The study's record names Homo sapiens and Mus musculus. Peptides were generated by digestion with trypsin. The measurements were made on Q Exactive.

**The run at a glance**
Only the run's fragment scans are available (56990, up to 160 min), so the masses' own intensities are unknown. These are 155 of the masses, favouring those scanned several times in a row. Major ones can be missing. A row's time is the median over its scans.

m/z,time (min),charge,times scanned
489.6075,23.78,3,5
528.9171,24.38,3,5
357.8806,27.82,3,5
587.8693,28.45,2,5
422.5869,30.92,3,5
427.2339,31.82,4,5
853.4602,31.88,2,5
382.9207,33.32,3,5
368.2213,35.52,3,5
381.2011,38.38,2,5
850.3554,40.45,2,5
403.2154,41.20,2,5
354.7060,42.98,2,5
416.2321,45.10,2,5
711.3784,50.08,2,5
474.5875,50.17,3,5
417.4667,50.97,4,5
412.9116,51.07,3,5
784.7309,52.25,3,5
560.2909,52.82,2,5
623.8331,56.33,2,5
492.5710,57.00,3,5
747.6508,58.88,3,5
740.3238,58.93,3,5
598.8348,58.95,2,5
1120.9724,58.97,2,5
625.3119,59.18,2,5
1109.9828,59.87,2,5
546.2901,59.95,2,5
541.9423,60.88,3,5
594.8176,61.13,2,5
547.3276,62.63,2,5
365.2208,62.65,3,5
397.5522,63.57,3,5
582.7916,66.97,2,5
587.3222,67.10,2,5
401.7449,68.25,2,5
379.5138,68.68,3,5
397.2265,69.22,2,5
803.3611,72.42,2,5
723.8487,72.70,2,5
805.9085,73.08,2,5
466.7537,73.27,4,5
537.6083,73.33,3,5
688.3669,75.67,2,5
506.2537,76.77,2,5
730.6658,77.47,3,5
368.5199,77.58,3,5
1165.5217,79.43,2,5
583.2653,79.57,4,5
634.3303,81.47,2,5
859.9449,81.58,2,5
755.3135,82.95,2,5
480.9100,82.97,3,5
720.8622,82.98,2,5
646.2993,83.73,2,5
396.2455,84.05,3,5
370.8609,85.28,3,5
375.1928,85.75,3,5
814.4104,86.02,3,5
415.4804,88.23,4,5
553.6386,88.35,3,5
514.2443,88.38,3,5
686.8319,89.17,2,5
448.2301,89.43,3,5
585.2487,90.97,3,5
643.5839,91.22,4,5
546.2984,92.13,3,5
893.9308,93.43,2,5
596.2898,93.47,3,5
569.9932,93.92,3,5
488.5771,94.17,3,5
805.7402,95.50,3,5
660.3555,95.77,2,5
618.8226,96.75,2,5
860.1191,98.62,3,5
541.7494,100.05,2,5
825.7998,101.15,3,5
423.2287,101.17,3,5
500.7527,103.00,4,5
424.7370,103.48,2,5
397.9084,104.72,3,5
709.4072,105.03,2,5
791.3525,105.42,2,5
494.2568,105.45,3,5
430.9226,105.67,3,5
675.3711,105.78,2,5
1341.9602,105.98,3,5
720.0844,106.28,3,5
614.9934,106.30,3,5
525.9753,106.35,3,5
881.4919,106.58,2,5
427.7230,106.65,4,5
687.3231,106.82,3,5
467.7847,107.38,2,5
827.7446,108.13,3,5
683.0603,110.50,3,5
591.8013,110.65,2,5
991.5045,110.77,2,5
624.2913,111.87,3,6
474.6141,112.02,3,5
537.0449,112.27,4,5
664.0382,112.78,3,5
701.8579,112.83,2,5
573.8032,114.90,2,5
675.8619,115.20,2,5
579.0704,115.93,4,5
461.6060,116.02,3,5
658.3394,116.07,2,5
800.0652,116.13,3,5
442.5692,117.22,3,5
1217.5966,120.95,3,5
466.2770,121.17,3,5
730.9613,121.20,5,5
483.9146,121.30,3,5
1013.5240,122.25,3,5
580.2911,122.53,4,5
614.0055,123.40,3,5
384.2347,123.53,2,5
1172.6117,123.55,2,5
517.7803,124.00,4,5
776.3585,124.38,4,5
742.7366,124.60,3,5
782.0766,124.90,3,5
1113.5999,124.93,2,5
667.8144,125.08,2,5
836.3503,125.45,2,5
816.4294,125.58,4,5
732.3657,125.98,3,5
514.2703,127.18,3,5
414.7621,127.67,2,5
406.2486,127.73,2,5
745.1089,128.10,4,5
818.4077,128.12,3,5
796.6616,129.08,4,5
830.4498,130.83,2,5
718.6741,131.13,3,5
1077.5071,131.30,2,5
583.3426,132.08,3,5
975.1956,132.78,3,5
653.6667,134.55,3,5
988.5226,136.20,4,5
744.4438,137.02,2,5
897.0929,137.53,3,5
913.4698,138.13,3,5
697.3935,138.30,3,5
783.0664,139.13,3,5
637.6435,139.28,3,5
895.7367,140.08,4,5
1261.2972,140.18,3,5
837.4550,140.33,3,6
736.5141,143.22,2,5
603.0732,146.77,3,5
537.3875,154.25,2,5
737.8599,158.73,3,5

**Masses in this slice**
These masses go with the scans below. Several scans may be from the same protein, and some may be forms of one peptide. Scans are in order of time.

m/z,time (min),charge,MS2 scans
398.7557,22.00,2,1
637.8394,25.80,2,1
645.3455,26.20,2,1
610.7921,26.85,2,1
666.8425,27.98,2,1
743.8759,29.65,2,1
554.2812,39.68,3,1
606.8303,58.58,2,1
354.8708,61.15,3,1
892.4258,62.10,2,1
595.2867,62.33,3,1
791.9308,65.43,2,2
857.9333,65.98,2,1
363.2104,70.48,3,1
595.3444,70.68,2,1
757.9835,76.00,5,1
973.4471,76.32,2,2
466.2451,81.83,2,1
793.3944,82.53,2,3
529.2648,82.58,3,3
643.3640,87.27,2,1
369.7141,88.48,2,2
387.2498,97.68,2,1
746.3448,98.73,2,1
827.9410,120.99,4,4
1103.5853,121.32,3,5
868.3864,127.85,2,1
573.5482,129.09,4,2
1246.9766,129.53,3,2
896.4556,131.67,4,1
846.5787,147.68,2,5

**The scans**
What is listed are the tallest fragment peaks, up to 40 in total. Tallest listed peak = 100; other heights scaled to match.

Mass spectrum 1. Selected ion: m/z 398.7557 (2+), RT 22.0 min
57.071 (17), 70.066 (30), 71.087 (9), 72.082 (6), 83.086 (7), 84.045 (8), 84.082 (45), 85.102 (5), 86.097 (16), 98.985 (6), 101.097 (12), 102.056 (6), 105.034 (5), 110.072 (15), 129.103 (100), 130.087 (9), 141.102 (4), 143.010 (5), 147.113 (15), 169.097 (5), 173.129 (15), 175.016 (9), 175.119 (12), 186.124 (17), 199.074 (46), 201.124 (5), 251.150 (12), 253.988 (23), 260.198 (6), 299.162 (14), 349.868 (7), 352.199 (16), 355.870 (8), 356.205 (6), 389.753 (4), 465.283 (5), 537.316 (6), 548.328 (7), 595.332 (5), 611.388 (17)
Ranked matches:
#1 GKTLHIK [low, 60%]
Matched peaks:
57.071 17 n/a
70.066 30 n/a
71.087 9 n/a
72.082 6 n/a
83.086 7 n/a
84.045 8 n/a
84.082 45 K-NH3 immonium
85.102 5 n/a
86.097 16 L/I immonium
98.985 6 n/a
101.097 12 n/a
102.056 6 n/a
105.034 5 n/a
110.072 15 H immonium
129.103 100 y(1)-H2O
130.087 9 y(1)-NH3
141.102 4 n/a
143.010 5 n/a
147.113 15 y(1)
169.097 5 b(2)-NH3
173.129 15 n/a
175.016 9 n/a
175.119 12 n/a
186.124 17 b(2)
199.074 46 n/a
201.124 5 n/a
251.150 12 n/a
253.988 23 n/a
260.198 6 y(2)
299.162 14 n/a
349.868 7 n/a
352.199 16 n/a
355.870 8 n/a
356.205 6 n/a
389.753 4 prec-H2O++
465.283 5 n/a
537.316 6 b(5)
548.328 7 n/a
595.332 5 n/a
611.388 17 y(5)

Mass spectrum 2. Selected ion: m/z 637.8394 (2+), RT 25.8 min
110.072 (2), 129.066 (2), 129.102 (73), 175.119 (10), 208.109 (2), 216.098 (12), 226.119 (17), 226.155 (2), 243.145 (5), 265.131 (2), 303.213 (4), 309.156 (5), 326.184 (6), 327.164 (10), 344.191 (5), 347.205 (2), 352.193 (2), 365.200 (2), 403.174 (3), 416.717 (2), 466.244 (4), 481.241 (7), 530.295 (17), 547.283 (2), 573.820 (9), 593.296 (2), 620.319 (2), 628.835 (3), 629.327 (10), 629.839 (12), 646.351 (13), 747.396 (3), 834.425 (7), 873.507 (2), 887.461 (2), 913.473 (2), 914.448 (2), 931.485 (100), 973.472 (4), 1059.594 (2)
Ranked matches:
#1 TNKPSTPTTATR [very high, 99%]
From: Spastin (SPAST, Q9UBP0)
Matched peaks:
110.072 2 n/a
129.066 2 n/a
129.102 73 n/a
175.119 10 y(1)
208.109 2 n/a
216.098 12 b(2)
226.119 17 n/a
226.155 2 KP internal
243.145 5 NK internal
265.131 2 n/a
303.213 4 n/a
309.156 5 n/a
326.184 6 b(3)-H2O
327.164 10 b(3)-NH3
344.191 5 b(3)
347.205 2 y(3)
352.193 2 n/a
365.200 2 y(7)-H2O++
403.174 3 n/a
416.717 2 n/a
466.244 4 y(9)++
481.241 7 n/a
530.295 17 y(10)++
547.283 2 n/a
573.820 9 n/a
593.296 2 n/a
620.319 2 n/a
628.835 3 prec-H2O++
629.327 10 b(6)
629.839 12 n/a
646.351 13 y(6)
747.396 3 y(7)
834.425 7 y(8)
873.507 2 n/a
887.461 2 n/a
913.473 2 y(9)-H2O
914.448 2 y(9)-NH3
931.485 100 y(9)
973.472 4 n/a
1059.594 2 y(10)

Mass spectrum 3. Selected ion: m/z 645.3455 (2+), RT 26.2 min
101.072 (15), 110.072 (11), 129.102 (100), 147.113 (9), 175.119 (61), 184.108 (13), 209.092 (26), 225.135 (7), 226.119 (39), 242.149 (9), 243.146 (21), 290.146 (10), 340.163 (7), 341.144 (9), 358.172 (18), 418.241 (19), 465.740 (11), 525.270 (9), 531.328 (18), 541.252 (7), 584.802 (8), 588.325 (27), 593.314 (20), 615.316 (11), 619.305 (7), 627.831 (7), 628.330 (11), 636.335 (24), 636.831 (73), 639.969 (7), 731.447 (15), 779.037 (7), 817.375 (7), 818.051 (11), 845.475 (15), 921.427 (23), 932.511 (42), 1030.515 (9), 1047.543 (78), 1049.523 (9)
Ranked matches:
#1 NKDSNSIIKDR [very high, 99%]
From: Lymphoid-specific helicase (HELLS, Q9NRZ9)
Matched peaks:
101.072 15 n/a
110.072 11 n/a
129.102 100 n/a
147.113 9 n/a
175.119 61 y(1)
184.108 13 n/a
209.092 26 n/a
225.135 7 b(2)-H2O
226.119 39 b(2)-NH3
242.149 9 n/a
243.146 21 b(2)
290.146 10 y(2)
340.163 7 b(3)-H2O
341.144 9 b(3)-NH3
358.172 18 b(3)
418.241 19 y(3)
465.740 11 n/a
525.270 9 n/a
531.328 18 y(4)
541.252 7 n/a
584.802 8 n/a
588.325 27 y(10)++
593.314 20 n/a
615.316 11 n/a
619.305 7 n/a
627.831 7 n/a
628.330 11 n/a
636.335 24 prec-H2O++
636.831 73 prec-NH3++
639.969 7 n/a
731.447 15 y(6)
779.037 7 n/a
817.375 7 n/a
818.051 11 n/a
845.475 15 n/a
921.427 23 n/a
932.511 42 y(8)
1030.515 9 y(9)-NH3
1047.543 78 y(9)
1049.523 9 n/a

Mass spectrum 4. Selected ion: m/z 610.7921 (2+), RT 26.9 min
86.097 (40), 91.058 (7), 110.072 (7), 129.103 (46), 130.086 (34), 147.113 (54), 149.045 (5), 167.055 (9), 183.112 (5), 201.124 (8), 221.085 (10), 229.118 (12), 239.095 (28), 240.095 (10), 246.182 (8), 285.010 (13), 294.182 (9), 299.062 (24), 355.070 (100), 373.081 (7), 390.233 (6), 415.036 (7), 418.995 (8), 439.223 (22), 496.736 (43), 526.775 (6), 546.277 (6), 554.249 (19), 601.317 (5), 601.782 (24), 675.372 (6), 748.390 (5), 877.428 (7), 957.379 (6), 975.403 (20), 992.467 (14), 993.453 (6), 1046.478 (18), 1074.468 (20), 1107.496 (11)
Ranked matches:
#1 LDDSDREGSVK [very high, 99%]
From: Interferon-induced protein with tetratricopeptide repeats 5 (IFIT5, Q13325)
Matched peaks:
86.097 40 L/I immonium
91.058 7 n/a
110.072 7 n/a
129.103 46 y(1)-H2O
130.086 34 y(1)-NH3
147.113 54 y(1)
149.045 5 n/a
167.055 9 n/a
183.112 5 n/a
201.124 8 a(2)
221.085 10 n/a
229.118 12 b(2)
239.095 28 n/a
240.095 10 n/a
246.182 8 y(2)
285.010 13 n/a
294.182 9 n/a
299.062 24 n/a
355.070 100 n/a
373.081 7 n/a
390.233 6 y(4)
415.036 7 n/a
418.995 8 n/a
439.223 22 y(8)++
496.736 43 y(9)++
526.775 6 n/a
546.277 6 n/a
554.249 19 y(10)++
601.317 5 n/a
601.782 24 prec-H2O++
675.372 6 y(6)
748.390 5 n/a
877.428 7 y(8)
957.379 6 n/a
975.403 20 b(9)
992.467 14 y(9)
993.453 6 n/a
1046.478 18 a(10)
1074.468 20 b(10)
1107.496 11 y(10)

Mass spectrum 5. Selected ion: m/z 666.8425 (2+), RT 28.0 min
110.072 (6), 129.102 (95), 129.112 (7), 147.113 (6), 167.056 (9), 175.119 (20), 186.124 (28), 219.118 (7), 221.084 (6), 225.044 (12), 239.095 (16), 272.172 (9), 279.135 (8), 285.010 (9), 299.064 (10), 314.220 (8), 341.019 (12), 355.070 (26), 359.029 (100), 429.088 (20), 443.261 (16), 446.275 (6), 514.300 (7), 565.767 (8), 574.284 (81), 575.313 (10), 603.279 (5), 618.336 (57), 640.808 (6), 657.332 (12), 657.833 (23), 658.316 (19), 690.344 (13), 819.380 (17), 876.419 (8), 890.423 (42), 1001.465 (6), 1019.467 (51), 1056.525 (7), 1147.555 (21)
Ranked matches:
#1 GKKEAEDELSAR [very high, 99%]
From: Lon protease homolog, mitochondrial (LONP1, P36776)
Matched peaks:
110.072 6 n/a
129.102 95 n/a
129.112 7 n/a
147.113 6 n/a
167.056 9 n/a
175.119 20 y(1)
186.124 28 b(2)
219.118 7 n/a
221.084 6 n/a
225.044 12 n/a
239.095 16 n/a
272.172 9 n/a
279.135 8 n/a
285.010 9 n/a
299.064 10 n/a
314.220 8 b(3)
341.019 12 n/a
355.070 26 n/a
359.029 100 n/a
429.088 20 n/a
443.261 16 b(4)
446.275 6 y(4)
514.300 7 b(5)
565.767 8 y(10)-NH3++
574.284 81 y(10)++
575.313 10 y(5)
603.279 5 n/a
618.336 57 n/a
640.808 6 n/a
657.332 12 n/a
657.833 23 prec-H2O++
658.316 19 n/a
690.344 13 y(6)
819.380 17 y(7)
876.419 8 n/a
890.423 42 y(8)
1001.465 6 y(9)-H2O
1019.467 51 y(9)
1056.525 7 n/a
1147.555 21 y(10)

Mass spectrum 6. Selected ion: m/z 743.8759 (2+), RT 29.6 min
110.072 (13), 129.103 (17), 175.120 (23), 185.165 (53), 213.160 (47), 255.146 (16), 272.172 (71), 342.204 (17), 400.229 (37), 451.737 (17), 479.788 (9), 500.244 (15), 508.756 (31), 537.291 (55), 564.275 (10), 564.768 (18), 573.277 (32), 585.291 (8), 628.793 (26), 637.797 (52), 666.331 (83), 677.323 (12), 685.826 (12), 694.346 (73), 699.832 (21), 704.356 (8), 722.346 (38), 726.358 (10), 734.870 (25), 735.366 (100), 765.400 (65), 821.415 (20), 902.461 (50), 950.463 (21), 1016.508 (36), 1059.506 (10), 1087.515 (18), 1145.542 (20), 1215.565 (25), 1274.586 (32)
Ranked matches:
#1 VLEENHVEHQPR [very high, 99%]
From: Oxysterol-binding protein-related protein 3 (OSBPL3, Q9H4L5)
Matched peaks:
110.072 13 H immonium
129.103 17 n/a
175.120 23 y(1)
185.165 53 a(2)
213.160 47 b(2)
255.146 16 y(2)-NH3
272.172 71 y(2)
342.204 17 b(3)
400.229 37 y(3)
451.737 17 y(7)++
479.788 9 n/a
500.244 15 y(8)-NH3++
508.756 31 y(8)++
537.291 55 y(4)
564.275 10 y(9)-H2O++
564.768 18 y(9)-NH3++
573.277 32 y(9)++
585.291 8 b(5)
628.793 26 y(10)-H2O++
637.797 52 y(10)++
666.331 83 y(5)
677.323 12 n/a
685.826 12 y(11)-NH3++
694.346 73 y(11)++
699.832 21 n/a
704.356 8 n/a
722.346 38 b(6)
726.358 10 n/a
734.870 25 prec-H2O++
735.366 100 prec-NH3++
765.400 65 y(6)
821.415 20 b(7)
902.461 50 y(7)
950.463 21 b(8)
1016.508 36 y(8)
1059.506 10 n/a
1087.515 18 b(9)
1145.542 20 y(9)
1215.565 25 b(10)
1274.586 32 y(10)

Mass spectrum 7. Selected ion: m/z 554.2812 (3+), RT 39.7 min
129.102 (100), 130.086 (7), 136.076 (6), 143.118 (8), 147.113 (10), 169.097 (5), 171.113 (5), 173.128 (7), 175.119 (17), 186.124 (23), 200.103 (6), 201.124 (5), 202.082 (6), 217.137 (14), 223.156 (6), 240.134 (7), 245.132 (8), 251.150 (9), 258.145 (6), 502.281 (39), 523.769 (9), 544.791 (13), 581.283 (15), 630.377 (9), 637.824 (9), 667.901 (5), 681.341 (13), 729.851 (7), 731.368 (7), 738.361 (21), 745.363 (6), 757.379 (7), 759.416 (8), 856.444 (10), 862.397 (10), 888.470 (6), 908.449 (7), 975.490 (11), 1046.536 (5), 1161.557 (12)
Ranked matches:
#1 GKNSIDASEEKPVMR [very high, 99%]
From: Lymphoid-specific helicase (HELLS, Q9NRZ9)
Matched peaks:
129.102 100 n/a
130.086 7 n/a
136.076 6 n/a
143.118 8 n/a
147.113 10 n/a
169.097 5 b(2)-NH3
171.113 5 n/a
173.128 7 SI-CO internal
175.119 17 y(1)
186.124 23 b(2)
200.103 6 n/a
201.124 5 SI internal
202.082 6 NS internal
217.137 14 n/a
223.156 6 n/a
240.134 7 EK-H2O internal
245.132 8 n/a
251.150 9 n/a
258.145 6 EK internal
502.281 39 y(4)
523.769 9 y(9)++
544.791 13 n/a
581.283 15 y(10)++
630.377 9 y(5)
637.824 9 y(11)++
667.901 5 n/a
681.341 13 y(12)++
729.851 7 y(13)-NH3++
731.368 7 n/a
738.361 21 y(13)++
745.363 6 n/a
757.379 7 n/a
759.416 8 y(6)
856.444 10 n/a
862.397 10 n/a
888.470 6 n/a
908.449 7 n/a
975.490 11 y(8)
1046.536 5 y(9)
1161.557 12 y(10)

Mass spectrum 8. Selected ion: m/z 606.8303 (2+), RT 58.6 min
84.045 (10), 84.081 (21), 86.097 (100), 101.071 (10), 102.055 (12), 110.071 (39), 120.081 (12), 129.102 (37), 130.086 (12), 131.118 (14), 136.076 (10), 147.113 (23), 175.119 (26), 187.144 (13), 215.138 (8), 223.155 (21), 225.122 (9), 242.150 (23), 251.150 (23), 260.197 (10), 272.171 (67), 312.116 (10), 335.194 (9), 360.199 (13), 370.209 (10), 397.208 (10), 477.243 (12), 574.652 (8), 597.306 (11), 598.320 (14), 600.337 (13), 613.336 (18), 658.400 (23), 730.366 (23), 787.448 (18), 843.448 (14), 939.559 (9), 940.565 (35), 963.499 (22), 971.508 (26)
Ranked matches:
#1 LQQLMAQQPR [very high, 99%]
From: DNA repair protein XRCC3 (XRCC3, O43542)
Matched peaks:
84.045 10 Q-NH3 immonium
84.081 21 n/a
86.097 100 L/I immonium
101.071 10 Q immonium
102.055 12 n/a
110.071 39 n/a
120.081 12 n/a
129.102 37 n/a
130.086 12 n/a
131.118 14 n/a
136.076 10 n/a
147.113 23 n/a
175.119 26 y(1)
187.144 13 n/a
215.138 8 n/a
223.155 21 n/a
225.122 9 b(2)-NH3
242.150 23 b(2)
251.150 23 n/a
260.197 10 n/a
272.171 67 y(2)
312.116 10 n/a
335.194 9 n/a
360.199 13 n/a
370.209 10 b(3)
397.208 10 n/a
477.243 12 n/a
574.652 8 n/a
597.306 11 b(5)-NH3
598.320 14 prec-NH3++
600.337 13 n/a
613.336 18 n/a
658.400 23 n/a
730.366 23 y(6)
787.448 18 n/a
843.448 14 y(7)
939.559 9 n/a
940.565 35 n/a
963.499 22 n/a
971.508 26 y(8)

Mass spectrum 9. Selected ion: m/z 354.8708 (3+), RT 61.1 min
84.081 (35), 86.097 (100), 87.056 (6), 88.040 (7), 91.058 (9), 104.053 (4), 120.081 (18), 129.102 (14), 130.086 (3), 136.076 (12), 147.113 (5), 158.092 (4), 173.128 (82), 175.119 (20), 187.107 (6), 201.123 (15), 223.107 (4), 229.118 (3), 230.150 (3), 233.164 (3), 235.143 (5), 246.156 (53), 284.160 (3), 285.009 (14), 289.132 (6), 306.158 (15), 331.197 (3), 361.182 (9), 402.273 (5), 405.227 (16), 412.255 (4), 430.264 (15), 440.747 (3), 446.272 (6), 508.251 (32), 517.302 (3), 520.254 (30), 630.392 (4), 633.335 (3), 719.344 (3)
Ranked matches:
#1 KTTVLDVMR [very high, 99%]
From: Tubulin gamma-1 chain (TUBG1, P23258) (or a close relative)
Matched peaks:
84.081 35 K-NH3 immonium
86.097 100 L/I immonium
87.056 6 n/a
88.040 7 D immonium
91.058 9 n/a
104.053 4 M immonium
120.081 18 n/a
129.102 14 n/a
130.086 3 n/a
136.076 12 n/a
147.113 5 n/a
158.092 4 y(1)-NH3
173.128 82 n/a
175.119 20 y(1)
187.107 6 n/a
201.123 15 n/a
223.107 4 n/a
229.118 3 n/a
230.150 3 b(2)
233.164 3 n/a
235.143 5 n/a
246.156 53 n/a
284.160 3 n/a
285.009 14 n/a
289.132 6 y(2)-NH3
306.158 15 y(2)
331.197 3 b(3)
361.182 9 n/a
402.273 5 a(4)
405.227 16 y(3)
412.255 4 b(4)-H2O
430.264 15 b(4)
440.747 3 n/a
446.272 6 n/a
508.251 32 n/a
517.302 3 n/a
520.254 30 y(4)
630.392 4 n/a
633.335 3 y(5)
719.344 3 n/a

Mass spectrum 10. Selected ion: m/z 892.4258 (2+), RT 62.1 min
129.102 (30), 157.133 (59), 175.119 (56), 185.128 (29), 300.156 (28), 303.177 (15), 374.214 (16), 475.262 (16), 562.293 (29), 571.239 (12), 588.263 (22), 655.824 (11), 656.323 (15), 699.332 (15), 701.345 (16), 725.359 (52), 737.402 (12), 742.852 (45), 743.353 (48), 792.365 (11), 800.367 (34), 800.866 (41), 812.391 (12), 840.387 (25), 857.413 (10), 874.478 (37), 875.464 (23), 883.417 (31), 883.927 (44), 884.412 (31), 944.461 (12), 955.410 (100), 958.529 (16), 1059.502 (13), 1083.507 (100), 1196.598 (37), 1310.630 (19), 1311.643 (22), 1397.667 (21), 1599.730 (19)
Ranked matches:
#1 AIDSSNLKDDYSTAQR [very high, 99%]
From: PCI domain-containing protein 2 (PCID2, Q5JVF3)
Matched peaks:
129.102 30 n/a
157.133 59 a(2)
175.119 56 y(1)
185.128 29 b(2)
300.156 28 b(3)
303.177 15 y(2)
374.214 16 y(3)
475.262 16 y(4)
562.293 29 y(5)
571.239 12 b(6)-NH3
588.263 22 b(6)
655.824 11 y(11)++
656.323 15 y(11)++ isotope
699.332 15 y(12)++
701.345 16 b(7)
725.359 52 y(6)
737.402 12 n/a
742.852 45 y(13)++
743.353 48 y(13)++ isotope
792.365 11 n/a
800.367 34 y(14)++
800.866 41 y(14)++ isotope
812.391 12 n/a
840.387 25 y(7)
857.413 10 n/a
874.478 37 n/a
875.464 23 n/a
883.417 31 prec-H2O++
883.927 44 prec-H2O++ isotope
884.412 31 n/a
944.461 12 b(9)
955.410 100 y(8)
958.529 16 n/a
1059.502 13 b(10)
1083.507 100 y(9)
1196.598 37 y(10)
1310.630 19 y(11)
1311.643 22 y(11) isotope
1397.667 21 y(12)
1599.730 19 y(14)

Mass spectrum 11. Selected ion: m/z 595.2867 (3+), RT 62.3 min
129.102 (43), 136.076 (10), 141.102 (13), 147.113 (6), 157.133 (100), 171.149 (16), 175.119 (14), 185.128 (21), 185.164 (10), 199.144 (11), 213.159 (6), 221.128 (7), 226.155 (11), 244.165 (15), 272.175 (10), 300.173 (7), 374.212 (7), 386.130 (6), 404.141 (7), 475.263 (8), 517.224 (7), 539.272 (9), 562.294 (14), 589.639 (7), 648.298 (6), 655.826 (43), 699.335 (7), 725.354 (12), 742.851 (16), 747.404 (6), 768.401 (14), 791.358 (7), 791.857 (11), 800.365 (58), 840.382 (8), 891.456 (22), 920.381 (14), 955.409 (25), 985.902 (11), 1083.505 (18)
The same neutral mass as scan 10, in a different charge state and at about the same time. Recurring here: scan 10's y(5), y(6), y(7), y(8), y(9), y(12)++, y(13)++ and y(14)++.
Ranked matches:
#1 AIDSSNLKDDYSTAQR [very high, 99%]
From: PCI domain-containing protein 2 (PCID2, Q5JVF3)
Matched peaks:
129.102 43 n/a
136.076 10 Y immonium
141.102 13 n/a
147.113 6 n/a
157.133 100 a(2)
171.149 16 n/a
175.119 14 y(1)
185.128 21 b(2)
185.164 10 n/a
199.144 11 n/a
213.159 6 n/a
221.128 7 n/a
226.155 11 n/a
244.165 15 n/a
272.175 10 n/a
300.173 7 n/a
374.212 7 y(3)
386.130 6 n/a
404.141 7 DSSN internal
475.263 8 y(4)
517.224 7 n/a
539.272 9 n/a
562.294 14 y(5)
589.639 7 n/a
648.298 6 n/a
655.826 43 n/a
699.335 7 y(12)++
725.354 12 y(6)
742.851 16 y(13)++
747.404 6 n/a
768.401 14 n/a
791.358 7 y(14)-H2O++
791.857 11 y(14)-NH3++
800.365 58 y(14)++
840.382 8 y(7)
891.456 22 n/a
920.381 14 n/a
955.409 25 y(8)
985.902 11 n/a
1083.505 18 y(9)

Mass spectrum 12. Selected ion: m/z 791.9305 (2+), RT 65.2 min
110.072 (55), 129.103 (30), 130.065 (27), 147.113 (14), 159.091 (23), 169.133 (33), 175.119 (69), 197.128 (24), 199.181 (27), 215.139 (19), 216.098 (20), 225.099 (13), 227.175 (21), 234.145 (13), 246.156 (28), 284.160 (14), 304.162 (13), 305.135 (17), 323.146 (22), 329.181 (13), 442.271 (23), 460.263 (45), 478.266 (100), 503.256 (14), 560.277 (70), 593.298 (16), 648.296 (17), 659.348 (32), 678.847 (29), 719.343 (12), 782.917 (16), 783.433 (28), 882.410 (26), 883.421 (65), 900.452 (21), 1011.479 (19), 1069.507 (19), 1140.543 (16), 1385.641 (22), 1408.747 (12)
Ranked matches:
#1 LISQIQPEVDRER [very high, 99%]
From: Lymphoid-specific helicase (HELLS, Q9NRZ9)
Matched peaks:
110.072 55 n/a
129.103 30 n/a
130.065 27 n/a
147.113 14 n/a
159.091 23 n/a
169.133 33 n/a
175.119 69 y(1)
197.128 24 n/a
199.181 27 a(2)
215.139 19 n/a
216.098 20 n/a
225.099 13 n/a
227.175 21 b(2)
234.145 13 n/a
246.156 28 n/a
284.160 14 n/a
304.162 13 y(2)
305.135 17 n/a
323.146 22 n/a
329.181 13 ISQ internal
442.271 23 b(4)
460.263 45 y(3)
478.266 100 n/a
503.256 14 n/a
560.277 70 n/a
593.298 16 n/a
648.296 17 n/a
659.348 32 n/a
678.847 29 y(11)++
719.343 12 n/a
782.917 16 prec-H2O++
783.433 28 n/a
882.410 26 n/a
883.421 65 y(7)-NH3
900.452 21 y(7)
1011.479 19 y(8)-NH3
1069.507 19 n/a
1140.543 16 n/a
1385.641 22 n/a
1408.747 12 b(12)

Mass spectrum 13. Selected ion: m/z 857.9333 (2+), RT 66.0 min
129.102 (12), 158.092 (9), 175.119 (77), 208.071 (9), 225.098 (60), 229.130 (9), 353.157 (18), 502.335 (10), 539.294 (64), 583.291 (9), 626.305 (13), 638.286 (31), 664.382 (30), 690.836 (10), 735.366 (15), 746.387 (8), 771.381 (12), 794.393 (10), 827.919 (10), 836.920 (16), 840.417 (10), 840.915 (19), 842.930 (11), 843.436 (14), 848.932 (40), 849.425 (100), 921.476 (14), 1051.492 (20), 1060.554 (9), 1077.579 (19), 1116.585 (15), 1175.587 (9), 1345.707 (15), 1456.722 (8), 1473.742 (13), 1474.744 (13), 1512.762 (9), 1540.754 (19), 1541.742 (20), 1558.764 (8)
Ranked matches:
#1 SHQGLDRQELSFAAR [very high, 99%]
From: Fatty acid synthase (FASN, P49327)
Matched peaks:
129.102 12 n/a
158.092 9 y(1)-NH3
175.119 77 y(1)
208.071 9 n/a
225.098 60 b(2)
229.130 9 y(2)-NH3
353.157 18 b(3)
502.335 10 n/a
539.294 64 y(9)++
583.291 9 n/a
626.305 13 b(11)++
638.286 31 b(6)
664.382 30 y(6)
690.836 10 b(12)-H2O++
735.366 15 b(13)++
746.387 8 n/a
771.381 12 n/a
794.393 10 b(7)
827.919 10 n/a
836.920 16 n/a
840.417 10 n/a
840.915 19 n/a
842.930 11 n/a
843.436 14 n/a
848.932 40 prec-H2O++
849.425 100 prec-NH3++
921.476 14 y(8)
1051.492 20 b(9)
1060.554 9 y(9)-NH3
1077.579 19 y(9)
1116.585 15 n/a
1175.587 9 y(10)-NH3
1345.707 15 n/a
1456.722 8 n/a
1473.742 13 y(13)-NH3
1474.744 13 y(13)-NH3 isotope
1512.762 9 a(14)
1540.754 19 b(14)
1541.742 20 n/a
1558.764 8 n/a

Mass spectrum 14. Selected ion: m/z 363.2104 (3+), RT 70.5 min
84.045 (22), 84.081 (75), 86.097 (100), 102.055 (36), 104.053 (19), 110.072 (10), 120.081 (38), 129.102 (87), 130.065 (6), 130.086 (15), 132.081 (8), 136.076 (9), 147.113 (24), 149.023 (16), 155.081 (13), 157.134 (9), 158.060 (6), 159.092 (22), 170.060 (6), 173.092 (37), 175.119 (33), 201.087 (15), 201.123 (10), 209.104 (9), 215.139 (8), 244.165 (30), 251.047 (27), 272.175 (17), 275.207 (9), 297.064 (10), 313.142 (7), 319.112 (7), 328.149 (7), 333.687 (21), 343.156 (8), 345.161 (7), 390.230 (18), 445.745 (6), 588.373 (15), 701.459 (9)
Ranked matches:
#1 AEWIEAIKK [very high, 99%]
From: Pleckstrin-2 (PLEK2, Q9NYT0)
Matched peaks:
84.045 22 E-H2O immonium
84.081 75 K-NH3 immonium
86.097 100 L/I immonium
102.055 36 E immonium
104.053 19 n/a
110.072 10 n/a
120.081 38 n/a
129.102 87 y(1)-H2O
130.065 6 n/a
130.086 15 y(1)-NH3
132.081 8 n/a
136.076 9 n/a
147.113 24 y(1)
149.023 16 n/a
155.081 13 n/a
157.134 9 n/a
158.060 6 n/a
159.092 22 W immonium
170.060 6 n/a
173.092 37 a(2)
175.119 33 n/a
201.087 15 b(2)
201.123 10 n/a
209.104 9 n/a
215.139 8 n/a
244.165 30 n/a
251.047 27 n/a
272.175 17 n/a
275.207 9 y(2)
297.064 10 n/a
313.142 7 n/a
319.112 7 n/a
328.149 7 n/a
333.687 21 n/a
343.156 8 n/a
345.161 7 n/a
390.230 18 n/a
445.745 6 n/a
588.373 15 y(5)
701.459 9 y(6)

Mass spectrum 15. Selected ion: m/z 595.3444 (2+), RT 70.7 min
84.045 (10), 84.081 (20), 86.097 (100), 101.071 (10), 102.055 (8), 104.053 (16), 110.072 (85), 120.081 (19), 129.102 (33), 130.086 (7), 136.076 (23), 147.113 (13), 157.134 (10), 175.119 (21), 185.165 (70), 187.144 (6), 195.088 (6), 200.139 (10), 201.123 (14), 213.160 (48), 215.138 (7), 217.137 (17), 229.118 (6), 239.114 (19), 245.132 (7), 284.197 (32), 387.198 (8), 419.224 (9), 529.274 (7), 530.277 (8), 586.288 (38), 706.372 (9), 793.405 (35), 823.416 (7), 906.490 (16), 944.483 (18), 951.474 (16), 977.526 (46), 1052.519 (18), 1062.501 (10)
Ranked matches:
#1 IVALSSSLSNAK [very high, 99%]
From: U5 small nuclear ribonucleoprotein 200 kDa helicase (SNRNP200, O75643)
Matched peaks:
84.045 10 n/a
84.081 20 K-NH3 immonium
86.097 100 L/I immonium
101.071 10 n/a
102.055 8 n/a
104.053 16 n/a
110.072 85 n/a
120.081 19 n/a
129.102 33 y(1)-H2O
130.086 7 y(1)-NH3
136.076 23 n/a
147.113 13 y(1)
157.134 10 n/a
175.119 21 n/a
185.165 70 a(2)
187.144 6 n/a
195.088 6 n/a
200.139 10 y(2)-H2O
201.123 14 y(2)-NH3
213.160 48 b(2)
215.138 7 n/a
217.137 17 n/a
229.118 6 n/a
239.114 19 n/a
245.132 7 n/a
284.197 32 b(3)
387.198 8 n/a
419.224 9 y(4)
529.274 7 n/a
530.277 8 n/a
586.288 38 n/a
706.372 9 y(7)
793.405 35 y(8)
823.416 7 n/a
906.490 16 y(9)
944.483 18 n/a
951.474 16 n/a
977.526 46 y(10)
1052.519 18 n/a
1062.501 10 n/a

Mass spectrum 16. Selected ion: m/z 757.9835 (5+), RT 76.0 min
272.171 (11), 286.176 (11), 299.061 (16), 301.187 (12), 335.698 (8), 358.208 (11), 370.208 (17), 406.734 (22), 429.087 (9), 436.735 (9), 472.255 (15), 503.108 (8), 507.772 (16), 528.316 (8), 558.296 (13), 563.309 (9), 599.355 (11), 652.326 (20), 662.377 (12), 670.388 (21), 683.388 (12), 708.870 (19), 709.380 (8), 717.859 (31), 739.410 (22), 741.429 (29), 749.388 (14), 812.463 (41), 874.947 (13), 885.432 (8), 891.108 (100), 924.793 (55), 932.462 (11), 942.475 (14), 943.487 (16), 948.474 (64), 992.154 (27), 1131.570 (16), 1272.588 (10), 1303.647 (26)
Ranked matches:
#1 KKAEAAAAAMATPARPGEAEDAAERPLQDEPAAAAGPGK [high, 90%]
From: Zinc finger CCHC domain-containing protein 3 (ZCCHC3, Q9NUD5)
Matched peaks:
272.171 11 n/a
286.176 11 n/a
299.061 16 n/a
301.187 12 y(3)
335.698 8 b(7)++
358.208 11 y(4)
370.208 17 y(9)++
406.734 22 b(9)++
429.087 9 n/a
436.735 9 n/a
472.255 15 b(10)++
503.108 8 n/a
507.772 16 b(11)++
528.316 8 b(5)
558.296 13 b(12)++
563.309 9 n/a
599.355 11 b(6)
652.326 20 y(14)-H2O++
662.377 12 n/a
670.388 21 b(7)
683.388 12 n/a
708.870 19 n/a
709.380 8 n/a
717.859 31 n/a
739.410 22 y(9)
741.429 29 b(8)
749.388 14 n/a
812.463 41 b(9)
874.947 13 y(18)++
885.432 8 n/a
891.108 100 y(27)+++
924.793 55 y(28)+++
932.462 11 y(19)++
942.475 14 n/a
943.487 16 b(10)
948.474 64 y(29)+++
992.154 27 y(30)+++
1131.570 16 n/a
1272.588 10 n/a
1303.647 26 y(14)-H2O

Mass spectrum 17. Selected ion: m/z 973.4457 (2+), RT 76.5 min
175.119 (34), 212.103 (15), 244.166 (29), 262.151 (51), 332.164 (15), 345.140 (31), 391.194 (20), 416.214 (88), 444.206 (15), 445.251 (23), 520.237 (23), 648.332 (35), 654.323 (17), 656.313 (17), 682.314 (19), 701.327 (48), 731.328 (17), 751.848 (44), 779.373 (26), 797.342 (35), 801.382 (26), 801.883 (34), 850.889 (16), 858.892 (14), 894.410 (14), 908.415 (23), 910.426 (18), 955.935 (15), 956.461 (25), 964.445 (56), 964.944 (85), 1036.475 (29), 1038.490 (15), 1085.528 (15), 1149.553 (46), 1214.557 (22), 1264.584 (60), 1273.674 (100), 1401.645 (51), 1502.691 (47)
Ranked matches:
#1 GTADVTHDLQEMKEESR [very high, 99%]
From: Solute carrier family 2, facilitated glucose transporter member 1 (SLC2A1, P11166)
Matched peaks:
175.119 34 y(1)
212.103 15 b(3)-H2O
244.166 29 n/a
262.151 51 y(2)
332.164 15 n/a
345.140 31 b(4)
391.194 20 y(3)
416.214 88 a(5)
444.206 15 b(5)
445.251 23 n/a
520.237 23 y(4)
648.332 35 y(5)
654.323 17 a(7)
656.313 17 n/a
682.314 19 b(7)
701.327 48 y(11)++
731.328 17 n/a
751.848 44 y(12)++
779.373 26 y(6)
797.342 35 b(8)
801.382 26 y(13)++
801.883 34 y(13)++ isotope
850.889 16 n/a
858.892 14 y(14)++
894.410 14 y(15)++
908.415 23 y(7)
910.426 18 b(9)
955.935 15 n/a
956.461 25 n/a
964.445 56 prec-H2O++
964.944 85 prec-NH3++
1036.475 29 y(8)
1038.490 15 b(10)
1085.528 15 n/a
1149.553 46 y(9)
1214.557 22 n/a
1264.584 60 y(10)
1273.674 100 n/a
1401.645 51 y(11)
1502.691 47 y(12)

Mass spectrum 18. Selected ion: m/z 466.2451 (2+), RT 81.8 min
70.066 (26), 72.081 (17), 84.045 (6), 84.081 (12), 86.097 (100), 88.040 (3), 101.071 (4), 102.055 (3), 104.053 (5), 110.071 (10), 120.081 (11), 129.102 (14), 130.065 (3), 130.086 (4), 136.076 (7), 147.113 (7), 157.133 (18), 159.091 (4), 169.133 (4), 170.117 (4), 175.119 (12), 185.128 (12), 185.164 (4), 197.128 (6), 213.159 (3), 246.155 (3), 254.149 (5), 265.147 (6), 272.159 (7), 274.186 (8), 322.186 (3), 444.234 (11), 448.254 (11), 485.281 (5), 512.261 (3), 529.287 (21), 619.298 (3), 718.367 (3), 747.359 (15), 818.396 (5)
Ranked matches:
#1 LASMPAWR [very high, 99%]
From: Espin (ESPN, B1AK53)
Matched peaks:
70.066 26 P immonium
72.081 17 n/a
84.045 6 n/a
84.081 12 n/a
86.097 100 L/I immonium
88.040 3 n/a
101.071 4 n/a
102.055 3 n/a
104.053 5 M immonium
110.071 10 n/a
120.081 11 n/a
129.102 14 n/a
130.065 3 n/a
130.086 4 n/a
136.076 7 n/a
147.113 7 n/a
157.133 18 a(2)
159.091 4 W immonium
169.133 4 n/a
170.117 4 n/a
175.119 12 y(1)
185.128 12 b(2)
185.164 4 n/a
197.128 6 n/a
213.159 3 n/a
246.155 3 n/a
254.149 5 b(3)-H2O
265.147 6 y(4)++
272.159 7 b(3)
274.186 8 n/a
322.186 3 n/a
444.234 11 n/a
448.254 11 n/a
485.281 5 n/a
512.261 3 y(4)-NH3
529.287 21 y(4)
619.298 3 n/a
718.367 3 n/a
747.359 15 y(6)
818.396 5 y(7)

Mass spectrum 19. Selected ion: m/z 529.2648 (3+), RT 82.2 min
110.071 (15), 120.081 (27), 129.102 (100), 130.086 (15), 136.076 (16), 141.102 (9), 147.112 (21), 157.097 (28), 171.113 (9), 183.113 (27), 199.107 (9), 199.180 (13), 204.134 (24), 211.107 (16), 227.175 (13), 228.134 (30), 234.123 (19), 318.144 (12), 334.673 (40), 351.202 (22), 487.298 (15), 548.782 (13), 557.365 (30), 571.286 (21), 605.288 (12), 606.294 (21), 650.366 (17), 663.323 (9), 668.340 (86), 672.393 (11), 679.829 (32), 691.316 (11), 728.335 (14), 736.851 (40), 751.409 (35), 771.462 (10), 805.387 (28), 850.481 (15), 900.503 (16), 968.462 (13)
Ranked matches:
#1 INFDKYHPGYFGK [very high, 99%]
From: Large ribosomal subunit protein uL15 (RPL27A, P46776)
Matched peaks:
110.071 15 H immonium
120.081 27 F immonium
129.102 100 y(1)-H2O
130.086 15 y(1)-NH3
136.076 16 Y immonium
141.102 9 n/a
147.112 21 y(1)
157.097 28 n/a
171.113 9 n/a
183.113 27 n/a
199.107 9 n/a
199.180 13 n/a
204.134 24 y(2)
211.107 16 b(2)-NH3
227.175 13 n/a
228.134 30 b(2)
234.123 19 n/a
318.144 12 PGY internal
334.673 40 y(6)++
351.202 22 y(3)
487.298 15 n/a
548.782 13 y(9)++
557.365 30 n/a
571.286 21 y(5)
605.288 12 n/a
606.294 21 y(10)++
650.366 17 n/a
663.323 9 n/a
668.340 86 y(6)
672.393 11 n/a
679.829 32 y(11)++
691.316 11 n/a
728.335 14 y(12)-NH3++
736.851 40 y(12)++
751.409 35 n/a
771.462 10 n/a
805.387 28 n/a
850.481 15 n/a
900.503 16 n/a
968.462 13 y(8)

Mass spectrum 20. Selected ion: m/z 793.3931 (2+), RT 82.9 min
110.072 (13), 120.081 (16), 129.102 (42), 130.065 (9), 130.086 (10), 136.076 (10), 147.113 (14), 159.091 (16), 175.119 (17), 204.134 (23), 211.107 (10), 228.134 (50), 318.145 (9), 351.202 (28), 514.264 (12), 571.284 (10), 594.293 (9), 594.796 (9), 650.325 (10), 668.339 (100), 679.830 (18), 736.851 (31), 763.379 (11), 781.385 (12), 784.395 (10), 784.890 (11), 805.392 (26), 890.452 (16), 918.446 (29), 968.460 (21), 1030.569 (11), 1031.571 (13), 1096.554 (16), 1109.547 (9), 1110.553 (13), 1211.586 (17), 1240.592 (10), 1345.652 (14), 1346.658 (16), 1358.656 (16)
The same neutral mass as scan 19, at another charge. Recurring here: that scan's y(1), y(2), y(3), y(5), y(6), y(8), y(11)++ and y(12)++.
Ranked matches:
#1 INFDKYHPGYFGK [very high, 99%]
From: Large ribosomal subunit protein uL15 (RPL27A, P46776)
Matched peaks:
110.072 13 H immonium
120.081 16 F immonium
129.102 42 y(1)-H2O
130.065 9 n/a
130.086 10 y(1)-NH3
136.076 10 Y immonium
147.113 14 y(1)
159.091 16 n/a
175.119 17 n/a
204.134 23 y(2)
211.107 10 b(2)-NH3
228.134 50 b(2)
318.145 9 PGY internal
351.202 28 y(3)
514.264 12 y(4)
571.284 10 y(5)
594.293 9 n/a
594.796 9 n/a
650.325 10 n/a
668.339 100 y(6)
679.830 18 y(11)++
736.851 31 y(12)++
763.379 11 b(6)-H2O
781.385 12 b(6)
784.395 10 prec-H2O++
784.890 11 prec-H2O++ isotope
805.392 26 y(7)
890.452 16 a(7)
918.446 29 b(7)
968.460 21 y(8)
1030.569 11 n/a
1031.571 13 n/a
1096.554 16 y(9)
1109.547 9 n/a
1110.553 13 n/a
1211.586 17 y(10)
1240.592 10 n/a
1345.652 14 n/a
1346.658 16 n/a
1358.656 16 y(11)

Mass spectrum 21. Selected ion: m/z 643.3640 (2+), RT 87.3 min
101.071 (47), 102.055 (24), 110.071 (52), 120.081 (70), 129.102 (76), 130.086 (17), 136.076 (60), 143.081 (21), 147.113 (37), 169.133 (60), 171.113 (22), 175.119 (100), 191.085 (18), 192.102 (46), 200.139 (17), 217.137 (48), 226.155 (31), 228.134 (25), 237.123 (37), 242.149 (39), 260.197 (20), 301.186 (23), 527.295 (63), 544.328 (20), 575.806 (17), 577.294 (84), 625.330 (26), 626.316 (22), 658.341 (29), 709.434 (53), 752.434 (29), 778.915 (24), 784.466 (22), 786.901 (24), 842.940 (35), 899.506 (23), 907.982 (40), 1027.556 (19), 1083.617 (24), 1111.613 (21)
Ranked matches: not identified

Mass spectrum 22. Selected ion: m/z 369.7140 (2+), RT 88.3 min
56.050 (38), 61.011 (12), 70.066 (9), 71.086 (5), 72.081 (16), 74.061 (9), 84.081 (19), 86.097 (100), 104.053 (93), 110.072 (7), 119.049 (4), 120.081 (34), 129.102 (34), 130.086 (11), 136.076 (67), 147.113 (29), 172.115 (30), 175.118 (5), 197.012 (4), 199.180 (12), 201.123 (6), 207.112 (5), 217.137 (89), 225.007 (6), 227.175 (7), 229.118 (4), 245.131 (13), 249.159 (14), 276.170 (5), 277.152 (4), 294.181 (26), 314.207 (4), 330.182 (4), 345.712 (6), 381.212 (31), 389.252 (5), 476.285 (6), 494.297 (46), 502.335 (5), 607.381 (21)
Ranked matches: unassigned

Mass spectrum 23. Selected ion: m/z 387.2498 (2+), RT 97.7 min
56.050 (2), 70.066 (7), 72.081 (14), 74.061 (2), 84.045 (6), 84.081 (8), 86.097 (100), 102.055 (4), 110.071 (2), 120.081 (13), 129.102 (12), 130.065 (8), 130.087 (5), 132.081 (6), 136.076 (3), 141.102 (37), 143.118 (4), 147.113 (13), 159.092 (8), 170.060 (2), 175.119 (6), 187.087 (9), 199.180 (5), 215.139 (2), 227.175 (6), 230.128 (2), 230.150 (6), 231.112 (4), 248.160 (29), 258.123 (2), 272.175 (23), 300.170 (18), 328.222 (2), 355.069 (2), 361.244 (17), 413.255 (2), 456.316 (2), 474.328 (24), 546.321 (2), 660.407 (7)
Ranked matches:
#1 LLKNGTK [very low, 25%]
#2 LGNKTLK [very low, 20%]
Another sequence also explains some of the peaks.
Matched peaks, taking the likeliest candidate:
56.050 2 n/a
70.066 7 n/a
72.081 14 n/a
74.061 2 T immonium
84.045 6 n/a
84.081 8 K-NH3 immonium
86.097 100 L/I immonium
102.055 4 n/a
110.071 2 n/a
120.081 13 n/a
129.102 12 y(1)-H2O
130.065 8 n/a
130.087 5 y(1)-NH3
132.081 6 n/a
136.076 3 n/a
141.102 37 n/a
143.118 4 n/a
147.113 13 y(1)
159.092 8 n/a
170.060 2 n/a
175.119 6 n/a
187.087 9 n/a
199.180 5 a(2)
215.139 2 n/a
227.175 6 b(2)
230.128 2 n/a
230.150 6 y(2)-H2O
231.112 4 n/a
248.160 29 y(2)
258.123 2 n/a
272.175 23 n/a
300.170 18 n/a
328.222 2 n/a
355.069 2 n/a
361.244 17 n/a
413.255 2 n/a
456.316 2 n/a
474.328 24 n/a
546.321 2 n/a
660.407 7 y(6)

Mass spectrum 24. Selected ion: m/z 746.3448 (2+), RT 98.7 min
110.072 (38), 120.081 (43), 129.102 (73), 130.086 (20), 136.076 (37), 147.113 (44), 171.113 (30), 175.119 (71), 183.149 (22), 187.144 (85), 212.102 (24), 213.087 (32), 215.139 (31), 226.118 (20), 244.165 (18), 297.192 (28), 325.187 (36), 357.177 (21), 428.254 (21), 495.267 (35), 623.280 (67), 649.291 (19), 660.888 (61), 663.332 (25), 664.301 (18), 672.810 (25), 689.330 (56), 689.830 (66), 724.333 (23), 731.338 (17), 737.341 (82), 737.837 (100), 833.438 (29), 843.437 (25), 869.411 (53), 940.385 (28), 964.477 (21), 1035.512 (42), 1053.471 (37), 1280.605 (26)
Ranked matches: not identified

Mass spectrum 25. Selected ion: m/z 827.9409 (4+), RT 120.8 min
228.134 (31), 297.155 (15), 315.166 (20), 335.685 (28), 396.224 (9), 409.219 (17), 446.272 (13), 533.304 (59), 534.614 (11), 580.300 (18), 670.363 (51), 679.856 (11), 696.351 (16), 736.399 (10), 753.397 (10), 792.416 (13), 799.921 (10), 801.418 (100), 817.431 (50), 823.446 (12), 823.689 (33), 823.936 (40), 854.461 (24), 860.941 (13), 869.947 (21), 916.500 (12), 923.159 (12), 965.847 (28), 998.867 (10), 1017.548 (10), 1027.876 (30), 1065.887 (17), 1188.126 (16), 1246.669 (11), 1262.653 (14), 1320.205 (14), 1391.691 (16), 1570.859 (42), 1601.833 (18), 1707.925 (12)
Ranked matches:
#1 LNSVQSSERPLFLVHPIEGSTTVFHSLASR [very high, 99%]
From: Fatty acid synthase (FASN, P49327)
Matched peaks:
228.134 31 b(2)
297.155 15 b(3)-H2O
315.166 20 b(3)
335.685 28 y(6)++
396.224 9 b(4)-H2O
409.219 17 y(7)++
446.272 13 y(4)
533.304 59 y(5)
534.614 11 y(15)+++
580.300 18 y(16)+++
670.363 51 y(6)
679.856 11 b(12)++
696.351 16 y(13)++
736.399 10 b(13)++
753.397 10 n/a
792.416 13 y(15)-H2O++
799.921 10 n/a
801.418 100 y(15)++
817.431 50 y(7)
823.446 12 n/a
823.689 33 prec-NH3++++
823.936 40 prec-NH3++++ isotope
854.461 24 b(15)++
860.941 13 y(16)-H2O++
869.947 21 y(16)++
916.500 12 y(8)
923.159 12 y(25)+++
965.847 28 y(26)+++
998.867 10 y(27)+++
1017.548 10 y(9)
1027.876 30 y(28)+++
1065.887 17 y(29)+++
1188.126 16 b(22)-H2O++
1246.669 11 b(23)++
1262.653 14 y(12)
1320.205 14 b(24)++
1391.691 16 y(13)
1570.859 42 b(14)
1601.833 18 y(15)
1707.925 12 b(15)

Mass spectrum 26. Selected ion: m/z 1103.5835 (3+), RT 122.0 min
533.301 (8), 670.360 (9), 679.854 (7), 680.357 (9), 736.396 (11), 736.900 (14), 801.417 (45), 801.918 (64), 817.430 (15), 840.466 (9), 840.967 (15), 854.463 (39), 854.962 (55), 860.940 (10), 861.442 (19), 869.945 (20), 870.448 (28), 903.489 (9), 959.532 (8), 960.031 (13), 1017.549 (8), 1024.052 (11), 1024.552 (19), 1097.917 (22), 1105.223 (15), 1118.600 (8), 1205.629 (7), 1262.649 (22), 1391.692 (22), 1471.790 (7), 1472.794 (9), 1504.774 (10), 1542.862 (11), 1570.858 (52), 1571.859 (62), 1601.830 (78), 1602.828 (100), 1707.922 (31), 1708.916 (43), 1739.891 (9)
The same neutral mass as scan 25, in a different charge state. Recurring here: scan 25's y(6), y(7), y(9), y(12), y(13), y(15), y(15)++ and y(16)++.
Ranked matches:
#1 LNSVQSSERPLFLVHPIEGSTTVFHSLASR [high, 90%]
From: Fatty acid synthase (FASN, P49327)
Matched peaks:
533.301 8 y(5)
670.360 9 y(6)
679.854 7 b(12)++
680.357 9 b(12)++ isotope
736.396 11 b(13)++
736.900 14 b(13)++ isotope
801.417 45 y(15)++
801.918 64 y(15)++ isotope
817.430 15 y(7)
840.466 9 n/a
840.967 15 n/a
854.463 39 b(15)++
854.962 55 b(15)++ isotope
860.940 10 y(16)-H2O++
861.442 19 y(16)-NH3++
869.945 20 y(16)++
870.448 28 y(16)++ isotope
903.489 9 n/a
959.532 8 b(17)++
960.031 13 b(17)++ isotope
1017.549 8 y(9)
1024.052 11 b(18)++
1024.552 19 b(18)++ isotope
1097.917 22 prec-NH3+++
1105.223 15 n/a
1118.600 8 y(10)
1205.629 7 y(11)
1262.649 22 y(12)
1391.692 22 y(13)
1471.790 7 b(13)
1472.794 9 b(13) isotope
1504.774 10 y(14)
1542.862 11 a(14)
1570.858 52 b(14)
1571.859 62 b(14) isotope
1601.830 78 y(15)
1602.828 100 y(15) isotope
1707.922 31 b(15)
1708.916 43 b(15) isotope
1739.891 9 n/a

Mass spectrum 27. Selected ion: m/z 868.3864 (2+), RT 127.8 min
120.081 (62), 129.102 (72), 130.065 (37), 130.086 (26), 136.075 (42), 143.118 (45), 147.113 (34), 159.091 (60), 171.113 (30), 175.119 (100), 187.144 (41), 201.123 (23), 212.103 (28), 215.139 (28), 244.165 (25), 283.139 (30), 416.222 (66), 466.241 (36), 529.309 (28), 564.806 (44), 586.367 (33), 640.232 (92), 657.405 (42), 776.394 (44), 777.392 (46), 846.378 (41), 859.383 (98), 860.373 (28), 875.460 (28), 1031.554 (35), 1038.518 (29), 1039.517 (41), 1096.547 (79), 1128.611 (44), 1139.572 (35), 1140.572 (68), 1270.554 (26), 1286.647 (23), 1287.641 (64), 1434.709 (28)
Ranked matches: no peptide assigned

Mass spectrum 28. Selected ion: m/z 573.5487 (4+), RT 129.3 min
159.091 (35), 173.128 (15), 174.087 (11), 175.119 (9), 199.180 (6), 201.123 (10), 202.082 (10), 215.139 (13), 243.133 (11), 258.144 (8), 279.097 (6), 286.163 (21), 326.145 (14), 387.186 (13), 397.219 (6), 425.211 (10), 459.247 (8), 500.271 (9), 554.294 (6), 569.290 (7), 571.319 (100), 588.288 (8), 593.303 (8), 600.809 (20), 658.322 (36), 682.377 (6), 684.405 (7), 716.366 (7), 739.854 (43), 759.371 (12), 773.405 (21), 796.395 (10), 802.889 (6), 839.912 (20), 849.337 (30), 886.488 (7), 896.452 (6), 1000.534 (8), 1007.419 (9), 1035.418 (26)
Ranked matches:
#1 SGIEILSLYDAENLGKEHFR [very high, 99%]
From: Long-chain-fatty-acid--CoA ligase 5 (ACSL5, Q9ULC5)
Matched peaks:
159.091 35 n/a
173.128 15 n/a
174.087 11 n/a
175.119 9 y(1)
199.180 6 n/a
201.123 10 n/a
202.082 10 n/a
215.139 13 n/a
243.133 11 n/a
258.144 8 b(3)
279.097 6 n/a
286.163 21 n/a
326.145 14 n/a
387.186 13 b(4)
397.219 6 n/a
425.211 10 n/a
459.247 8 y(3)
500.271 9 b(5)
554.294 6 n/a
569.290 7 prec-NH3++++
571.319 100 n/a
588.288 8 y(4)
593.303 8 n/a
600.809 20 y(10)++
658.322 36 y(11)++
682.377 6 b(7)-H2O
684.405 7 n/a
716.366 7 n/a
739.854 43 y(12)++
759.371 12 n/a
773.405 21 y(6)
796.395 10 y(13)++
802.889 6 n/a
839.912 20 y(14)++
849.337 30 n/a
886.488 7 y(7)
896.452 6 y(15)++
1000.534 8 y(8)
1007.419 9 n/a
1035.418 26 n/a

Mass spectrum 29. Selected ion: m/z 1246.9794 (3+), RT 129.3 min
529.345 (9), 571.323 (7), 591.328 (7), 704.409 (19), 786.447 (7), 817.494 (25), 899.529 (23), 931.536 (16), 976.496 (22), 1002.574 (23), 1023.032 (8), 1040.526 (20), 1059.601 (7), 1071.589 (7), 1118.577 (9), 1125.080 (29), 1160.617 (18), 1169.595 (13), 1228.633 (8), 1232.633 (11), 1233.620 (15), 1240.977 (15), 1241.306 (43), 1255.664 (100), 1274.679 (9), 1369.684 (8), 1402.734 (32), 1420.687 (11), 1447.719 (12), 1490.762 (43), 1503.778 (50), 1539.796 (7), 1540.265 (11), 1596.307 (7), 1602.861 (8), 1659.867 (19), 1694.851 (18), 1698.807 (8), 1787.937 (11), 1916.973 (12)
Ranked matches:
#1 RVYATILNAGTNTDGFKEQGVTFPSGDIQEQLIR [very high, 99%]
From: Fatty acid synthase (FASN, P49327)
Matched peaks:
529.345 9 y(4)
571.323 7 n/a
591.328 7 b(5)
704.409 19 b(6)
786.447 7 y(6)
817.494 25 b(7)
899.529 23 y(7)
931.536 16 b(8)
976.496 22 b(18)++
1002.574 23 b(9)
1023.032 8 y(18)++
1040.526 20 b(19)++
1059.601 7 b(10)
1071.589 7 y(9)
1118.577 9 b(21)++
1125.080 29 y(20)++
1160.617 18 n/a
1169.595 13 n/a
1228.633 8 n/a
1232.633 11 n/a
1233.620 15 b(23)-H2O++
1240.977 15 prec-H2O+++
1241.306 43 prec-NH3+++
1255.664 100 y(11)
1274.679 9 b(12)
1369.684 8 n/a
1402.734 32 y(12)
1420.687 11 b(27)++
1447.719 12 n/a
1490.762 43 b(14)
1503.778 50 y(13)
1539.796 7 n/a
1540.265 11 n/a
1596.307 7 n/a
1602.861 8 y(14)
1659.867 19 y(15)
1694.851 18 b(16)
1698.807 8 n/a
1787.937 11 y(16)
1916.973 12 y(17)

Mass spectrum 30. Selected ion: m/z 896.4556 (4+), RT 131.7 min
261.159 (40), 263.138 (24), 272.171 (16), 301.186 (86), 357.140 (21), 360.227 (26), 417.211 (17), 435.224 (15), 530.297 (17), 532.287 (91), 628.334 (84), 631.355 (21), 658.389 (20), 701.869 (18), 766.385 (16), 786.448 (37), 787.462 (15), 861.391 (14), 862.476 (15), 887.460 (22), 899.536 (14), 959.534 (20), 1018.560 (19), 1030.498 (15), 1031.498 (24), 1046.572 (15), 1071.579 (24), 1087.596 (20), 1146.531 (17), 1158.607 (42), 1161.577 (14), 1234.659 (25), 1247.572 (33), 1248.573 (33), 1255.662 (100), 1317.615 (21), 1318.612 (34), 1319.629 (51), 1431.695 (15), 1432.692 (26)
Compared with scan 29, the neutral mass is about 156.12 Da lighter. The peaks in common include scan 29's y(6), y(7), y(9) and y(11).
Ranked matches:
#1 VYATILNAGTNTDGFKEQGVTFPSGDIQEQLIR [high, 90%]
From: Fatty acid synthase (FASN, P49327)
Matched peaks:
261.159 40 n/a
263.138 24 b(2)
272.171 16 n/a
301.186 86 n/a
357.140 21 PSGD internal
360.227 26 n/a
417.211 17 b(4)-H2O
435.224 15 b(4)
530.297 17 b(5)-H2O
532.287 91 n/a
628.334 84 y(11)++
631.355 21 n/a
658.389 20 y(5)
701.869 18 y(12)++
766.385 16 n/a
786.448 37 y(6)
787.462 15 n/a
861.391 14 n/a
862.476 15 n/a
887.460 22 n/a
899.536 14 y(7)
959.534 20 n/a
1018.560 19 n/a
1030.498 15 n/a
1031.498 24 n/a
1046.572 15 n/a
1071.579 24 y(9)
1087.596 20 n/a
1146.531 17 n/a
1158.607 42 y(10)
1161.577 14 n/a
1234.659 25 n/a
1247.572 33 n/a
1248.573 33 n/a
1255.662 100 y(11)
1317.615 21 n/a
1318.612 34 n/a
1319.629 51 n/a
1431.695 15 n/a
1432.692 26 n/a

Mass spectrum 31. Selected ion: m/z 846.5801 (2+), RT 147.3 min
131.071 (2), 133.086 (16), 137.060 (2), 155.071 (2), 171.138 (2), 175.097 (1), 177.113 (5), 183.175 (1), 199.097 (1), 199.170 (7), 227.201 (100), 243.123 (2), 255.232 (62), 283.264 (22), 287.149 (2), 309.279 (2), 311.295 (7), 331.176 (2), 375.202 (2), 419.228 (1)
Ranked matches: not identified

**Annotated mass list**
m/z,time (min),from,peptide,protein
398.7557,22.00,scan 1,GKTLHIK (uncertain),-
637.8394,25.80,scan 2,TNKPSTPTTATR,SPAST
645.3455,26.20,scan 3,NKDSNSIIKDR,HELLS
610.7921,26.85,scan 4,LDDSDREGSVK,IFIT5
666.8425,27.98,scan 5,GKKEAEDELSAR,LONP1
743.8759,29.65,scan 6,VLEENHVEHQPR,OSBPL3
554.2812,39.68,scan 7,GKNSIDASEEKPVMR,HELLS
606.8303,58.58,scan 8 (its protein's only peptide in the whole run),LQQLMAQQPR,XRCC3 (rests on one peptide)
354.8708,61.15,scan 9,KTTVLDVMR,TUBG1 (or a close relative)
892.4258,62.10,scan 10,AIDSSNLKDDYSTAQR,PCID2
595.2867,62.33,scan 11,AIDSSNLKDDYSTAQR,PCID2
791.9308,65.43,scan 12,LISQIQPEVDRER,HELLS
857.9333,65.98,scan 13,SHQGLDRQELSFAAR,FASN
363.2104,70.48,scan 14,AEWIEAIKK,PLEK2
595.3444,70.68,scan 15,IVALSSSLSNAK,SNRNP200
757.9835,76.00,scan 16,KKAEAAAAAMATPARPGEAEDAAERPLQDEPAAAAGPGK,ZCCHC3
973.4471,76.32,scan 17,GTADVTHDLQEMKEESR,SLC2A1
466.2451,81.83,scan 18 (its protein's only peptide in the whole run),LASMPAWR,ESPN (rests on one peptide)
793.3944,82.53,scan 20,INFDKYHPGYFGK,RPL27A
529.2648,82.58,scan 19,INFDKYHPGYFGK,RPL27A
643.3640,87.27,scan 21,unlabelled,-
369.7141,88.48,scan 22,unlabelled,-
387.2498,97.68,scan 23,LLKNGTK (only a guess),-
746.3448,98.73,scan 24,unlabelled,-
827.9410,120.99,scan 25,LNSVQSSERPLFLVHPIEGSTTVFHSLASR,FASN
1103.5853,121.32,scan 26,LNSVQSSERPLFLVHPIEGSTTVFHSLASR,FASN
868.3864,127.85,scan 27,unlabelled,-
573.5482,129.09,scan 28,SGIEILSLYDAENLGKEHFR,ACSL5
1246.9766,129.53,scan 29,RVYATILNAGTNTDGFKEQGVTFPSGDIQEQLIR,FASN
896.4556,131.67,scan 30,VYATILNAGTNTDGFKEQGVTFPSGDIQEQLIR,FASN
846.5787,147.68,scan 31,unlabelled,-

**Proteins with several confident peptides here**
- Scans 3, 7 and 12: 3 peptides of Lymphoid-specific helicase (HELLS, Q9NRZ9). These scans cover residues 112-126, 176-186 and 531-543 of its 838 residues.
- Scans 13, 25, 26, 29 and 30: 4 peptides of Fatty acid synthase (FASN, P49327). These scans cover residues 241-274, 2234-2263 and 2407-2421 of its 2511 residues.